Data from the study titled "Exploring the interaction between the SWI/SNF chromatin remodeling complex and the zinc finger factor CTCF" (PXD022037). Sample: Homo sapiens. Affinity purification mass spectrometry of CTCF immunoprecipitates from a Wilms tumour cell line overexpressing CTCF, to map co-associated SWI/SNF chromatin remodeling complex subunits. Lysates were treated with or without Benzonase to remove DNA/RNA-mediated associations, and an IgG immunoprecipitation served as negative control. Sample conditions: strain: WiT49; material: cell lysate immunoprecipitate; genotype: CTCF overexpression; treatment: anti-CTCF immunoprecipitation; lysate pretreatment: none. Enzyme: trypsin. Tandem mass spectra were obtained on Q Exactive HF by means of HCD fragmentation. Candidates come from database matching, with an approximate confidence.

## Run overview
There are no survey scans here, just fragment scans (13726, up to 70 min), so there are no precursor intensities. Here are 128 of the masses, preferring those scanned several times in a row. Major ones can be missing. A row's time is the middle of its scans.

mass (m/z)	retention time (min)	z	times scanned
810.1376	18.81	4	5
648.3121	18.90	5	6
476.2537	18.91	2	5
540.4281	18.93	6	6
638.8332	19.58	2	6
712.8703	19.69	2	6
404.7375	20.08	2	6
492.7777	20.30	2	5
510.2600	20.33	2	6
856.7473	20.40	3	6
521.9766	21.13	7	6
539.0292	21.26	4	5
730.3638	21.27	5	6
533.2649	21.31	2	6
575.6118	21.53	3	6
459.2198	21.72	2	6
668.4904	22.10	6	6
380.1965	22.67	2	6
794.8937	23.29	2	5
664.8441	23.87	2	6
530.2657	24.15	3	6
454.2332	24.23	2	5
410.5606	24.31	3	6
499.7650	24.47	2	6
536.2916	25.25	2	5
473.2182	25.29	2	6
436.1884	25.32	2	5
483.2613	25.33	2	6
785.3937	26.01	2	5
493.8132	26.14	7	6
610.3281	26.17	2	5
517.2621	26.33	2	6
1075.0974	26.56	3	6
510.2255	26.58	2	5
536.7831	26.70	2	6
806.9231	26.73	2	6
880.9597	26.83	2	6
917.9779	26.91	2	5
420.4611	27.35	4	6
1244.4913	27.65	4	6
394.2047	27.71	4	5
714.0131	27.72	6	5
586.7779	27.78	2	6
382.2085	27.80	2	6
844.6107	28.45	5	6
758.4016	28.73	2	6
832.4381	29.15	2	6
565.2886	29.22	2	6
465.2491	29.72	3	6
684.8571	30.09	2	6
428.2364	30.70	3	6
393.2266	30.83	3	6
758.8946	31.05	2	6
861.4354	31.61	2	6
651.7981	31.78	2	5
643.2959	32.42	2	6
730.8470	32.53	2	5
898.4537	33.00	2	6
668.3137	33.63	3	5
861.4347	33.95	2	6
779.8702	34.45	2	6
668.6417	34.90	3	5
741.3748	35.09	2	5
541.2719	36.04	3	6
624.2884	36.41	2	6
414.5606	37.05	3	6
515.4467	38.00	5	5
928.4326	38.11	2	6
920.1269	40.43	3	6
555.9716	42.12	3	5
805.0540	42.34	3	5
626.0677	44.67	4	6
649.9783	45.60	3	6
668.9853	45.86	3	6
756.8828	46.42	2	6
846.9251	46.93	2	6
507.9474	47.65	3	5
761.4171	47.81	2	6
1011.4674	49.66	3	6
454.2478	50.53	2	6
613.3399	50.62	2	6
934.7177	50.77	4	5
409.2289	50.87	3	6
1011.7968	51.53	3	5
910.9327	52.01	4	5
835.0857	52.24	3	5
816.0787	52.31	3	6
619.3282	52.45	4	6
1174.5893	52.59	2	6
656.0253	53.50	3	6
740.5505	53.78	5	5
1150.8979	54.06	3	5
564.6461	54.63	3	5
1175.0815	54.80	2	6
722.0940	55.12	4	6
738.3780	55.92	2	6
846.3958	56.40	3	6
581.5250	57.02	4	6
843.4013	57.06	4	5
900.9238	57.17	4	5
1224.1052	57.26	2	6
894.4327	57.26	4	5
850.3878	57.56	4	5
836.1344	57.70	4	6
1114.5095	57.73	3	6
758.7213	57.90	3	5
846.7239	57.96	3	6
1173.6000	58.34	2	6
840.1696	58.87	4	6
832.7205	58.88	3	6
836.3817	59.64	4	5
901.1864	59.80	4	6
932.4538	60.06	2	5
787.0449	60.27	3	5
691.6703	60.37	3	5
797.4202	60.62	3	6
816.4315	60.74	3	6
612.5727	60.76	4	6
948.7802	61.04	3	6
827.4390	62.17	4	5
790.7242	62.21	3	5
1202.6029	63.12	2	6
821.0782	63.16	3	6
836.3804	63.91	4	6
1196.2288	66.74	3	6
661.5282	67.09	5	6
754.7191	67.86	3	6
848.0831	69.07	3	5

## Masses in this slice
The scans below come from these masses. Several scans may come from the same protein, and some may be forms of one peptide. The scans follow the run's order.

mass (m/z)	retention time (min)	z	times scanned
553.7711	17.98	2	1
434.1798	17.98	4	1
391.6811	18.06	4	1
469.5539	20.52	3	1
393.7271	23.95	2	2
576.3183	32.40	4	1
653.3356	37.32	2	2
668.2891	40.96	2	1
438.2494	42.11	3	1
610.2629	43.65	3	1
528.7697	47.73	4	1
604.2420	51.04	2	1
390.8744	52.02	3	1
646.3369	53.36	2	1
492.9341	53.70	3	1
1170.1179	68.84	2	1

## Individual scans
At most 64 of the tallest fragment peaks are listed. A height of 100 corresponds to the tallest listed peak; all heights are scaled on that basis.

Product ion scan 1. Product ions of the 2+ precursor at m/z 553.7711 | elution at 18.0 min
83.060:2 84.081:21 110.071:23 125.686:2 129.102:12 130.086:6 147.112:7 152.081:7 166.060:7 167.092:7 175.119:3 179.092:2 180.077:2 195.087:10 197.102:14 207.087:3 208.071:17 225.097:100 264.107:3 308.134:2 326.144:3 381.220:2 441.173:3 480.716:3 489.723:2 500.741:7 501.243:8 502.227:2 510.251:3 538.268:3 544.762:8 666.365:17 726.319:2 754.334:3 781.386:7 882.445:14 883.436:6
Peak annotations: 147.11 (y1), 381.22 (y3), 666.37 (y5), 781.39 (y6), 882.45 (y7), 510.25 (y8++), 225.10 (b2), 326.14 (b3), 441.17 (b4), 726.32 (b6), 480.72 (b8++), 129.10 (y1-H2O), 130.09 (y1-NH3), 501.24 (y8-H2O++), 207.09 (b2-H2O), 308.13 (b3-H2O), 197.10 (a2), 544.76 (p-H2O++), 502.23 (int(TDER)), 84.08 (imm(K-NH3)), 110.07 (imm(H))
Rank 1: SHTDERPHK [very strong, 99%]
Protein: Transcriptional repressor CTCF (CTCF, P49711)

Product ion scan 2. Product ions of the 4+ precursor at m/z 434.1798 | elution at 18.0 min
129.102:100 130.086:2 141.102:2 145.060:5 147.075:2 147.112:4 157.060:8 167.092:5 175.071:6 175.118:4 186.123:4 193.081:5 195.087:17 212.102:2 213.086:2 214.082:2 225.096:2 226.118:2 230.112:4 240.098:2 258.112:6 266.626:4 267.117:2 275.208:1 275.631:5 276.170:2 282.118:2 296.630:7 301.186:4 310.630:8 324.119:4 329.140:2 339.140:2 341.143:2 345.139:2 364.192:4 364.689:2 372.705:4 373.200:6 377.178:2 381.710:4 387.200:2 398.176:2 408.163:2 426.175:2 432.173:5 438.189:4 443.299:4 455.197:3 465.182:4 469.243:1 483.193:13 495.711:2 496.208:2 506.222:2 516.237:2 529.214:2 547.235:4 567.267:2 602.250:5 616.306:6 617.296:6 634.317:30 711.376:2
Peak annotations: 193.08 (y2), 195.09 (b2), 282.12 (b3), 339.14 (b4), 426.18 (b5), 483.19 (b6), 310.63 (b7++), 602.25 (b13++), 175.07 (y2-H2O), 408.16 (b5-H2O), 465.18 (b6-H2O), 345.14 (b8-H2O++), 432.17 (b10-H2O++), 529.21 (b12-H2O++), 167.09 (a2), 398.18 (a5), 455.20 (a6)
Rank 1: HGSGSGHSSSHGQHGSGSS [strong, 90%]
Protein: Hornerin (HRNR, Q86YZ3), a common contaminant

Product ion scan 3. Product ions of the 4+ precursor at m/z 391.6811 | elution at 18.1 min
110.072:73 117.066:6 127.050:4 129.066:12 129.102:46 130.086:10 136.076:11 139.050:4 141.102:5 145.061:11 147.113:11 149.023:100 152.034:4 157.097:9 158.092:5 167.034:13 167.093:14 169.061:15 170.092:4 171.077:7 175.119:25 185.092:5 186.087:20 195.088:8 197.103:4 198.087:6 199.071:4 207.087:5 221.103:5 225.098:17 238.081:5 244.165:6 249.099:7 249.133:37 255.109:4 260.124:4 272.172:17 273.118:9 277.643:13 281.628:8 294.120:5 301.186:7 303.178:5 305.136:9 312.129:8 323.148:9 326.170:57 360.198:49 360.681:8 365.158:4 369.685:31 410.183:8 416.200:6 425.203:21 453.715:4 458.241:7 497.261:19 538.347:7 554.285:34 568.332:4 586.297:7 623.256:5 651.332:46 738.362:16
Peak annotations: 175.12 (y1), 303.18 (y2), 360.20 (y3), 497.26 (y4), 249.13 (y4++), 554.29 (y5), 277.64 (y5++), 651.33 (y6), 326.17 (y6++), 738.36 (y7), 369.69 (y7++), 186.09 (b2), 323.15 (b3), 410.18 (b4), 360.68 (y7-H2O++), 425.20 (y8-NH3++), 453.72 (y9-NH3++), 169.06 (b2-NH3), 305.14 (b3-H2O), 623.26 (b7-H2O), 312.13 (b7-H2O++), 158.09 (a2), 117.07 (int(SG-CO)), 127.05 (int(SG-H2O)), 145.06 (int(SG)), 157.10 (int(SP-CO)), 167.09 (int(GH-CO)), 185.09 (int(SP)), 195.09 (int(GH)), 197.10 (int(HS-CO)), 207.09 (int(HS-H2O)), 225.10 (int(HS)), 255.11 (int(SGQ-H2O)), 273.12 (int(SGQ)), 110.07 (imm(H))
Rank 1: GQHSSGSGQSPGHGQR [very strong, 99%]
Protein: Hornerin (HRNR, Q86YZ3), a common contaminant

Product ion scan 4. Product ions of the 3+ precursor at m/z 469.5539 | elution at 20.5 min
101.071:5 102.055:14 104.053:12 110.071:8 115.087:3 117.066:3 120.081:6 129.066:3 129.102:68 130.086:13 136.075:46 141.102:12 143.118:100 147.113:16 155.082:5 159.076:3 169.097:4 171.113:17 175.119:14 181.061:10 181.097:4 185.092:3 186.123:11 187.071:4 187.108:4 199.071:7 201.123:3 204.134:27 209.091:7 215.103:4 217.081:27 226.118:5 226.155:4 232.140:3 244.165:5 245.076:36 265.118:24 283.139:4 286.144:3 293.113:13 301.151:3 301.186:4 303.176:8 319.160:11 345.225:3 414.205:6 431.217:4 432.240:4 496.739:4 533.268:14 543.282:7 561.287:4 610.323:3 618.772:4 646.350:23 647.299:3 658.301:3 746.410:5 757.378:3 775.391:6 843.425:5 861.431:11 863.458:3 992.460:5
Peak annotations: 147.11 (y1), 204.13 (y2), 319.16 (y3), 432.24 (y4), 561.29 (y5), 746.41 (y7), 861.43 (y8), 431.22 (y8++), 992.46 (y9), 496.74 (y9++), 618.77 (y11++), 171.11 (b2), 129.10 (y1-H2O), 130.09 (y1-NH3), 186.12 (y2-H2O), 187.11 (y2-NH3), 301.15 (y3-H2O), 543.28 (y5-H2O), 843.43 (y8-H2O), 143.12 (a2), 102.06 (imm(E)), 104.05 (imm(M))
Rank 1: AVDEMN(+0.98)GKELN(+0.98)GK [very strong, 99%]
Protein: Polyadenylate-binding protein 1 (PABPC1, P11940) (or a close relative)

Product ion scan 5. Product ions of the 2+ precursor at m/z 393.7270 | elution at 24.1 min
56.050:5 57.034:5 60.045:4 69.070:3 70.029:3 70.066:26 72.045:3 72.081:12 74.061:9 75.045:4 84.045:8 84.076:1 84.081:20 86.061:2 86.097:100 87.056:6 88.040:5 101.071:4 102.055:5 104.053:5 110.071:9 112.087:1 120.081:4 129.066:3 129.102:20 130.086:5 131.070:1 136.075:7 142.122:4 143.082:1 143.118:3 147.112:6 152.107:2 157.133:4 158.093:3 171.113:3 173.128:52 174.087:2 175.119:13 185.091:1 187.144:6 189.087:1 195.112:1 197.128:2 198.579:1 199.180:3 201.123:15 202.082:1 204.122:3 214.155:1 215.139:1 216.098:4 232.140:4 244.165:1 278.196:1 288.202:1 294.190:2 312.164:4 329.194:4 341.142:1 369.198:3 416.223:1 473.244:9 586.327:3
Peak annotations: 175.12 (y1), 232.14 (y2), 329.19 (y3), 416.22 (y4), 473.24 (y5), 586.33 (y6), 201.12 (b2), 158.09 (y1-NH3), 312.16 (y3-NH3), 60.05 (a1), 173.13 (a2), 143.12 (int(IG-CO)), 171.11 (int(IG)), 185.09 (int(SP)), 70.07 (imm(P)), 86.10 (imm(L/I)), 112.09 (imm(R-NH3))
Rank 1: SLIGSPGR [very strong, 99%]
Protein: Nuclear receptor corepressor 2 (NCOR2, Q9Y618)

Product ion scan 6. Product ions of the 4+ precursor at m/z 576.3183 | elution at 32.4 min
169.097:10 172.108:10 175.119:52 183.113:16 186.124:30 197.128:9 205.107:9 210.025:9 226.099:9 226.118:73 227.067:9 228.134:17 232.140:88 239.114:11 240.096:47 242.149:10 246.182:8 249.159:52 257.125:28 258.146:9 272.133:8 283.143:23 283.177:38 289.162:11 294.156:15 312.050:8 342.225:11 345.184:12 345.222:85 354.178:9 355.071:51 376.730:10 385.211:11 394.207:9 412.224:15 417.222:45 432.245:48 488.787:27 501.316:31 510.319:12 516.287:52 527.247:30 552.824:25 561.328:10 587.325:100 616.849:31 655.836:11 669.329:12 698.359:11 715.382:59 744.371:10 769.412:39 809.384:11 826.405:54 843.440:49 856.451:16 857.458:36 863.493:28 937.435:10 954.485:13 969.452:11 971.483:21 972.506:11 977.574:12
Peak annotations: 175.12 (y1), 289.16 (y2), 417.22 (y3), 516.29 (y4), 587.33 (y5), 715.38 (y6), 843.44 (y7), 186.12 (b1), 342.23 (b2), 510.32 (b4), 863.49 (b7), 432.25 (b7++), 488.79 (b8++), 552.82 (b9++), 616.85 (b10++), 272.13 (y2-NH3), 698.36 (y6-NH3), 826.41 (y7-NH3), 954.49 (y8-NH3), 972.51 (y17-NH3++), 169.10 (int(PA)), 226.12 (int(PQ)), 228.13 (int(QV)), 242.15 (int(QI)), 257.13 (int(QQ)), 354.18 (int(PQQ)), 394.21 (int(PAPQ))
Rank 1: (+57.02)-KRPAPQQIQQVQQQAVQNR [moderate, 70%] / K(+57.02)RPAPQQIQQVQQQAVQNR [very weak, 15%]
Protein: SWI/SNF-related matrix-associated actin-dependent regulator of chromatin subfamily D member 1 (SMARCD1, Q96GM5)

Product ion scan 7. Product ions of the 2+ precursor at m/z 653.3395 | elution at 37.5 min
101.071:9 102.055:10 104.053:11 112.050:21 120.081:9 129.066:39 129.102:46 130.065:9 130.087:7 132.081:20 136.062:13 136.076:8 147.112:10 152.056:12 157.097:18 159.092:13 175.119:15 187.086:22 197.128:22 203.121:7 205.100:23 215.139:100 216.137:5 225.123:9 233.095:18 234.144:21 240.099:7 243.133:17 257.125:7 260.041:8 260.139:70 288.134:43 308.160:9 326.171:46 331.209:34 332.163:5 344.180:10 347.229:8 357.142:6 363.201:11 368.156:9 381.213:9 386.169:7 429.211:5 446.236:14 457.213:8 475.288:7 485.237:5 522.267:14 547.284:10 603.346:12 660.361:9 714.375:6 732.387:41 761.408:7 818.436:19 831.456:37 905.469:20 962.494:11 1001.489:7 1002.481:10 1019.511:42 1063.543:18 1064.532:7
Peak annotations: 147.11 (y1), 234.14 (y2), 347.23 (y3), 475.29 (y4), 603.35 (y5), 732.39 (y6), 831.46 (y7), 962.49 (y8), 1063.54 (y9), 243.13 (b2), 344.18 (b3), 129.10 (y1-H2O), 130.09 (y1-NH3), 714.38 (y6-H2O), 225.12 (b2-H2O), 326.17 (b3-H2O), 457.21 (b4-H2O), 102.06 (a1), 215.14 (a2), 332.16 (int(TMV)), 368.16 (int(EQQ-H2O)), 386.17 (int(EQQ)), 485.24 (int(VEQQ)), 101.07 (imm(Q)), 104.05 (imm(M))
Rank 1: EITMVEQQISK [very strong, 99%]
Protein: Nuclear receptor corepressor 2 (NCOR2, Q9Y618)

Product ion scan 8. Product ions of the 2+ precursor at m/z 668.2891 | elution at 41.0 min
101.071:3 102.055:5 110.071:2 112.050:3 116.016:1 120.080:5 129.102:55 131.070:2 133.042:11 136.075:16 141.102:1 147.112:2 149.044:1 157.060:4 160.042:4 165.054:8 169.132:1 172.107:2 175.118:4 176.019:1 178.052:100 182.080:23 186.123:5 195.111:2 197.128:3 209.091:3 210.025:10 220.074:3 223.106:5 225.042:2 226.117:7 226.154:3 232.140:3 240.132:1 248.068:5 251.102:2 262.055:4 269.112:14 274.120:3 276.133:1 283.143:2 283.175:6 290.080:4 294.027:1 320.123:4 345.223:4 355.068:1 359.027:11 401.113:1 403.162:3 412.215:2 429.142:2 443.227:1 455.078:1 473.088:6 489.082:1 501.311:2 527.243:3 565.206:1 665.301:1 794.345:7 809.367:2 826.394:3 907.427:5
Peak annotations: 182.08 (y1), 269.11 (y2), 429.14 (y3), 665.30 (b5), 794.35 (b6), 907.43 (b7), 251.10 (y2-H2O), 101.07 (imm(Q)), 102.06 (imm(E)), 120.08 (imm(F)), 133.04 (imm(C(cam))), 136.08 (imm(Y))
Rank 1: KTFQC(+57.02)ELC(+57.02)SY [very strong, 99%]
Protein: Transcriptional repressor CTCF (CTCF, P49711)

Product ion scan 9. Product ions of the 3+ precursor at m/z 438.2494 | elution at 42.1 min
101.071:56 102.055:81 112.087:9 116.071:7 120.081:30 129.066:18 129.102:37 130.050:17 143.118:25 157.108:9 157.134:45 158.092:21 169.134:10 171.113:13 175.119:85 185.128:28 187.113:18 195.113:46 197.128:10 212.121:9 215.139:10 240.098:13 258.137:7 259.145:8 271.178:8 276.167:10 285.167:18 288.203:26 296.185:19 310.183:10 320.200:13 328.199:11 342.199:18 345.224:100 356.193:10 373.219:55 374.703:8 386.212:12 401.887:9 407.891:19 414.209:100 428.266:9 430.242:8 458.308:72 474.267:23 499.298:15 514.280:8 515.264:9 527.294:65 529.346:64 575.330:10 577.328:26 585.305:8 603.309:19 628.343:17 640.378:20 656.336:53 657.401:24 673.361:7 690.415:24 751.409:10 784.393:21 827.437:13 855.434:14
Peak annotations: 175.12 (y1), 288.20 (y2), 345.22 (y3), 458.31 (y4), 529.35 (y5), 657.40 (y6), 285.17 (b2), 414.21 (b3), 527.29 (b4), 656.34 (b5), 784.39 (b6), 855.43 (b7), 157.11 (y1-H2O), 158.09 (y1-NH3), 271.18 (y2-NH3), 328.20 (y3-NH3), 640.38 (y6-NH3), 386.21 (a3), 499.30 (a4), 628.34 (a5), 827.44 (a7), 143.12 (int(LG-CO)), 157.13 (int(AL-CO)), 171.11 (int(LG)), 185.13 (int(AL)), 101.07 (imm(Q)), 102.06 (imm(E)), 112.09 (imm(R-NH3))
Rank 1: RQELEQALGIR [very strong, 99%]
Protein: SWI/SNF-related matrix-associated actin-dependent regulator of chromatin subfamily D member 1 (SMARCD1, Q96GM5)

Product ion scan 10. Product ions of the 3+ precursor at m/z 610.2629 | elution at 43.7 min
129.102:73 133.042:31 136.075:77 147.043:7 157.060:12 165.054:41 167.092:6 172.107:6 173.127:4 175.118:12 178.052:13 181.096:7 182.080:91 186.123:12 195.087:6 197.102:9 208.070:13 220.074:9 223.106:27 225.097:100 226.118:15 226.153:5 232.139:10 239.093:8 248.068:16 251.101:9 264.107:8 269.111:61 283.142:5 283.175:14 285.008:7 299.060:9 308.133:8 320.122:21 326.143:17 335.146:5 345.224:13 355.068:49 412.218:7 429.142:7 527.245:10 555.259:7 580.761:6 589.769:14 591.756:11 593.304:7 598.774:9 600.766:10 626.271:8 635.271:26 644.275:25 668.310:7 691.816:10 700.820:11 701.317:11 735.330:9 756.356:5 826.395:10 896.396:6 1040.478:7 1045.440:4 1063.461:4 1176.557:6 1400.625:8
Peak annotations: 182.08 (y1), 269.11 (y2), 429.14 (y3), 225.10 (b2), 326.14 (b3), 668.31 (b6), 1040.48 (b9), 600.77 (b10++), 644.28 (b11++), 1400.63 (b12), 700.82 (b12++), 251.10 (y2-H2O), 308.13 (b3-H2O), 591.76 (b10-H2O++), 635.27 (b11-H2O++), 691.82 (b12-H2O++), 197.10 (a2), 220.07 (int(C(+57.02)S-CO)), 248.07 (int(C(+57.02)S)), 133.04 (imm(C(cam))), 136.08 (imm(Y)), 701.32 (b12++ isotope)
Rank 1: SHTGERPFQC(+57.02)SLC(+57.02)SY [very strong, 99%]
Protein: Transcriptional repressor CTCF (CTCF, P49711)

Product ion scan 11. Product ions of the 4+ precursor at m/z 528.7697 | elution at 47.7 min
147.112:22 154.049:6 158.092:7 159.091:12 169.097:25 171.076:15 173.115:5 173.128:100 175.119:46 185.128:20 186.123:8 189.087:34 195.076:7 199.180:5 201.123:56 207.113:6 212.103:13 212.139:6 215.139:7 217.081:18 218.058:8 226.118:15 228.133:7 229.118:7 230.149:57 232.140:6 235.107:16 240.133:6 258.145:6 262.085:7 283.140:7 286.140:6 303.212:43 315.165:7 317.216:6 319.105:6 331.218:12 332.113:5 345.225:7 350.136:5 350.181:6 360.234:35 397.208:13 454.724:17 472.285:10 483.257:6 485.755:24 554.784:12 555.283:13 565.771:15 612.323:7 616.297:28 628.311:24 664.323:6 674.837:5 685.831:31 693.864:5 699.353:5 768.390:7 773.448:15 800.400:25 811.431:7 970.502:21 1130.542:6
Peak annotations: 175.12 (y1), 303.21 (y2), 612.32 (y4), 699.35 (y5), 350.18 (y5++), 800.40 (y6), 970.50 (y8), 485.76 (y8++), 1130.54 (y9), 565.77 (y9++), 616.30 (y10++), 201.12 (b2), 315.17 (b3), 483.26 (b5), 768.39 (b8), 158.09 (y1-NH3), 664.32 (y11-NH3++), 173.13 (a2), 169.10 (int(PA)), 171.08 (int(TS-H2O)), 185.13 (int(AL)), 189.09 (int(TS)), 212.10 (int(NP)), 215.14 (int(LT)), 218.06 (int(C(+57.02)G)), 228.13 (int(LN)), 229.12 (int(LD)), 262.09 (int(TC(+57.02))), 283.14 (int(NPA)), 286.14 (int(LDG)), 319.11 (int(TC(+57.02)G)), 397.21 (int(PALD))
Rank 1: SLNPALDGLTC(+57.02)GLTSH(+57.02)DKR [weak, 40%] / SLNPALDGLTC(+57.02)GLTSHDK(+57.02)R [very weak, 30%] / SLNPALDGLTC(+57.02)GLTSHD(+57.02)KR [very weak, 5%]
Protein: WD repeat-containing protein 47 (WDR47, O94967), if the peptide is right

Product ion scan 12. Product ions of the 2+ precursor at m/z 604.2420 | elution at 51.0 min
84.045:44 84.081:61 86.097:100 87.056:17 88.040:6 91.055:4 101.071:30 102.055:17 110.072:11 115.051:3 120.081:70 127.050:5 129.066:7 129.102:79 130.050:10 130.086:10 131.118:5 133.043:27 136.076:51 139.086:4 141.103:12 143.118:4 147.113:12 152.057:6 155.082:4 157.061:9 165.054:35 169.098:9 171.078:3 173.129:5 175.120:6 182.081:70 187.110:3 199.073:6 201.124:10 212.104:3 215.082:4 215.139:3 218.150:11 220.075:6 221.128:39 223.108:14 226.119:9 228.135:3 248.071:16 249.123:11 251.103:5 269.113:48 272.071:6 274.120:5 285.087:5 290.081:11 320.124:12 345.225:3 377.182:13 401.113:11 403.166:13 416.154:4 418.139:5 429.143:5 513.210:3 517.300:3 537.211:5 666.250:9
Relative to scan 8, this peptide measures about 128.09 Da lighter. The peaks in common include scan 8's y1, y2 and y3. Moved by the same mass: that scan's b5 to 537.21 (b4 here), b6 to 666.25 (b5 here).
Peak annotations: 182.08 (y1), 269.11 (y2), 429.14 (y3), 249.12 (b2), 377.18 (b3), 537.21 (b4), 666.25 (b5), 251.10 (y2-H2O), 221.13 (a2), 220.08 (int(C(+57.02)S-CO)), 248.07 (int(C(+57.02)S)), 272.07 (int(C(+57.02)E-H2O)), 274.12 (int(LC(+57.02))), 290.08 (int(C(+57.02)E)), 403.17 (int(C(+57.02)EL)), 418.14 (int(QC(+57.02)E)), 84.05 (imm(E-H2O)), 86.10 (imm(L/I)), 101.07 (imm(Q)), 102.06 (imm(E)), 120.08 (imm(F)), 133.04 (imm(C(cam))), 136.08 (imm(Y))
Rank 1: TFQC(+57.02)ELC(+57.02)SY [very strong, 99%]
Protein: Transcriptional repressor CTCF (CTCF, P49711)

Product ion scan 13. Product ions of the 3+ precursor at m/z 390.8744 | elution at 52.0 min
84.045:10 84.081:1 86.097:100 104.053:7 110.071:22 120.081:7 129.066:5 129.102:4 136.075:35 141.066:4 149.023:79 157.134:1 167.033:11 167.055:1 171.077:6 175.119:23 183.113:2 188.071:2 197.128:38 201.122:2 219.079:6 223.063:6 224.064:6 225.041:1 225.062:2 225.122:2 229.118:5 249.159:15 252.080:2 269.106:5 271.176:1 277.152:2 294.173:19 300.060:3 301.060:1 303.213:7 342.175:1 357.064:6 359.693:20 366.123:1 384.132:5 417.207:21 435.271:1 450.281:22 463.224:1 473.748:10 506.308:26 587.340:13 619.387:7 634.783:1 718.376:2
Peak annotations: 175.12 (y1), 303.21 (y2), 450.28 (y3), 587.34 (y4), 294.17 (y4++), 718.38 (y5), 359.69 (y5++), 417.21 (y6++), 473.75 (y7++), 225.12 (b2), 84.05 (a1), 197.13 (a2), 201.12 (int(LD-CO)), 229.12 (int(LD)), 269.11 (int(MH)), 384.13 (int(DMH)), 84.08 (imm(K-NH3)), 86.10 (imm(L/I)), 104.05 (imm(M)), 110.07 (imm(H)), 120.08 (imm(F))
Rank 1: (-17.03)-QLLDMHFKR [very strong, 99%]
Protein: Transcriptional repressor CTCF (CTCF, P49711)

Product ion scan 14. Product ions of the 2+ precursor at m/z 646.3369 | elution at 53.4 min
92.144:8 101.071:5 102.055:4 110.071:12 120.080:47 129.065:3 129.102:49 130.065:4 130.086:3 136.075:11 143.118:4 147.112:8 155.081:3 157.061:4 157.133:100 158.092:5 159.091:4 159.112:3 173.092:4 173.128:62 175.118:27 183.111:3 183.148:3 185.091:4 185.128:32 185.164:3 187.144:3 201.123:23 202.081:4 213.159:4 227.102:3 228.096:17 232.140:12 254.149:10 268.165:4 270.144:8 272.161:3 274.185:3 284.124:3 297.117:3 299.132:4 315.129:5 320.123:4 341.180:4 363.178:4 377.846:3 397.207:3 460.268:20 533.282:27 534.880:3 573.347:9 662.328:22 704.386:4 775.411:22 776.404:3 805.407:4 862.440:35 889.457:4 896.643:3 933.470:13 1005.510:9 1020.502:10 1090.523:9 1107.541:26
Peak annotations: 175.12 (y1), 232.14 (y2), 363.18 (y3), 533.28 (y5), 662.33 (y6), 775.41 (y7), 862.44 (y8), 933.47 (y9), 1020.50 (y10), 1107.54 (y11), 185.13 (b2), 272.16 (b3), 158.09 (y1-NH3), 1090.52 (y11-NH3), 254.15 (b3-H2O), 341.18 (b4-H2O), 157.13 (a2), 173.13 (int(IS-CO)), 183.11 (int(IS-H2O)), 201.12 (int(IS)), 102.06 (imm(E))
Rank 1: AISSASIEGLMGR [very strong, 99%]
Protein: Nuclear receptor corepressor 2 (NCOR2, Q9Y618)

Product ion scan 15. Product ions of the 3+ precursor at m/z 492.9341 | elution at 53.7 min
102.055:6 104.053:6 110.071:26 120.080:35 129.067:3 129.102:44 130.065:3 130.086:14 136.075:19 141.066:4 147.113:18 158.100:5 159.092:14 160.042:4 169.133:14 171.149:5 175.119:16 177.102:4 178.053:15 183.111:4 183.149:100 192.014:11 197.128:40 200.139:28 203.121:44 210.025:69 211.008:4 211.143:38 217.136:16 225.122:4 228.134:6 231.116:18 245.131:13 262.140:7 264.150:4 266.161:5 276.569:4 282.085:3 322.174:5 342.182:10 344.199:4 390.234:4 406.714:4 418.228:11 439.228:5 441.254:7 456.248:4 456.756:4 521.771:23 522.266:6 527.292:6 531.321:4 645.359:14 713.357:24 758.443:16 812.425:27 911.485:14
Peak annotations: 147.11 (y1), 262.14 (y2), 390.23 (y3), 527.29 (y4), 264.15 (y4++), 713.36 (y6), 812.43 (y7), 406.71 (y7++), 911.49 (y8), 456.25 (y8++), 521.77 (y9++), 225.12 (b2), 322.17 (b3), 129.10 (y1-H2O), 130.09 (y1-NH3), 418.23 (b4-NH3), 197.13 (a2), 342.18 (int(PIM)), 344.20 (int(IMV)), 441.25 (int(PIMV)), 102.06 (imm(E)), 104.05 (imm(M)), 110.07 (imm(H))
Rank 1: (-17.03)-QLPIMVVGEHKDK [very strong, 99%]
Protein: WD repeat-containing protein 47 (WDR47, O94967)

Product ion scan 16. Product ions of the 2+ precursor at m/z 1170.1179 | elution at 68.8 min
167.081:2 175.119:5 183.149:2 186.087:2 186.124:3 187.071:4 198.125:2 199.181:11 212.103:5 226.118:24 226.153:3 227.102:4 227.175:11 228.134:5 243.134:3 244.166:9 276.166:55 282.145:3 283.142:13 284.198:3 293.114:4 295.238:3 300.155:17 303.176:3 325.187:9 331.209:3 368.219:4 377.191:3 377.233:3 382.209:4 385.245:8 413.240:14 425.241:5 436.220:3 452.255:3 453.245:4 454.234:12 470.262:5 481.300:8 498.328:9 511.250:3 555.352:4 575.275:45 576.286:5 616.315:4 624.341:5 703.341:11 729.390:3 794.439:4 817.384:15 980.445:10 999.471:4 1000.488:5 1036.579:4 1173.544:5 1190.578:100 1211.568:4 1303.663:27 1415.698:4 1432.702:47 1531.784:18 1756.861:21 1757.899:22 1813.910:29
Peak annotations: 175.12 (y1), 276.17 (y2), 575.28 (y5), 703.34 (y6), 817.38 (y7), 980.45 (y8), 1190.58 (y10), 1303.66 (y11), 1432.70 (y12), 1531.78 (y13), 1756.86 (y15), 1813.91 (y16), 227.18 (b2), 413.24 (b4), 1036.58 (b10), 1173.54 (y10-NH3), 1415.70 (y12-NH3), 199.18 (a2), 385.25 (a4), 187.07 (int(EG)), 198.13 (int(PQ-CO)), 226.12 (int(PQ)), 228.13 (int(QV)), 243.13 (int(LE)), 282.15 (int(LEG-H2O)), 283.14 (int(GPQ)), 300.16 (int(LEG)), 325.19 (int(PQV)), 382.21 (int(GPQV)), 470.26 (int(QVEL))
Rank 1: ILEGLGPQVELPLYNQPSDTR [very strong, 99%]
Protein: Nuclear receptor corepressor 2 (NCOR2, Q9Y618)

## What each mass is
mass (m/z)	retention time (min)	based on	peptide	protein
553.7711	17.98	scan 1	SHTDERPHK	CTCF
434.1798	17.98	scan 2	HGSGSGHSSSHGQHGSGSS	HRNR, a contaminant
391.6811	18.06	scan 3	GQHSSGSGQSPGHGQR	HRNR, a contaminant
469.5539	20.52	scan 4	AVDEMN(+0.98)GKELN(+0.98)GK	PABPC1 (or a close relative)
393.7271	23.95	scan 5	SLIGSPGR	NCOR2
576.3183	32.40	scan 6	(+57.02)-KRPAPQQIQQVQQQAVQNR (site uncertain)	SMARCD1
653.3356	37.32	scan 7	EITMVEQQISK	NCOR2
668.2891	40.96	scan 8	KTFQC(+57.02)ELC(+57.02)SY	CTCF
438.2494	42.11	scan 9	RQELEQALGIR	SMARCD1
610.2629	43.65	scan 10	SHTGERPFQC(+57.02)SLC(+57.02)SY	CTCF
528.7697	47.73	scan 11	SLNPALDGLTC(+57.02)GLTSH(+57.02)DKR (only a guess)	WDR47, if the peptide is right
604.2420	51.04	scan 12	TFQC(+57.02)ELC(+57.02)SY	CTCF
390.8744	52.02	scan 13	(-17.03)-QLLDMHFKR	CTCF
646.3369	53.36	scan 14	AISSASIEGLMGR	NCOR2
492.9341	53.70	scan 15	(-17.03)-QLPIMVVGEHKDK	WDR47
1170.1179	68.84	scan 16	ILEGLGPQVELPLYNQPSDTR	NCOR2

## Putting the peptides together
- Scans 1, 8, 10, 12 and 13: 5 peptides of Transcriptional repressor CTCF (CTCF, P49711). These scans cover residues 264-273, 287-295, 372-386 and 536-544 of its 727 residues.
- Scans 2 and 3: 2 peptides of Hornerin (HRNR, Q86YZ3), a common contaminant. These scans cover residues 312-330 and 414-429 of its 2850 residues.
- Scans 5, 7, 14 and 16: 4 peptides of Nuclear receptor corepressor 2 (NCOR2, Q9Y618). These scans cover residues 182-192, 244-264, 1321-1333 and 1475-1482 of its 2514 residues.
- Scans 6 and 9: 2 peptides of SWI/SNF-related matrix-associated actin-dependent regulator of chromatin subfamily D member 1 (SMARCD1, Q96GM5). These scans cover residues 101-119 and 503-513 of its 515 residues.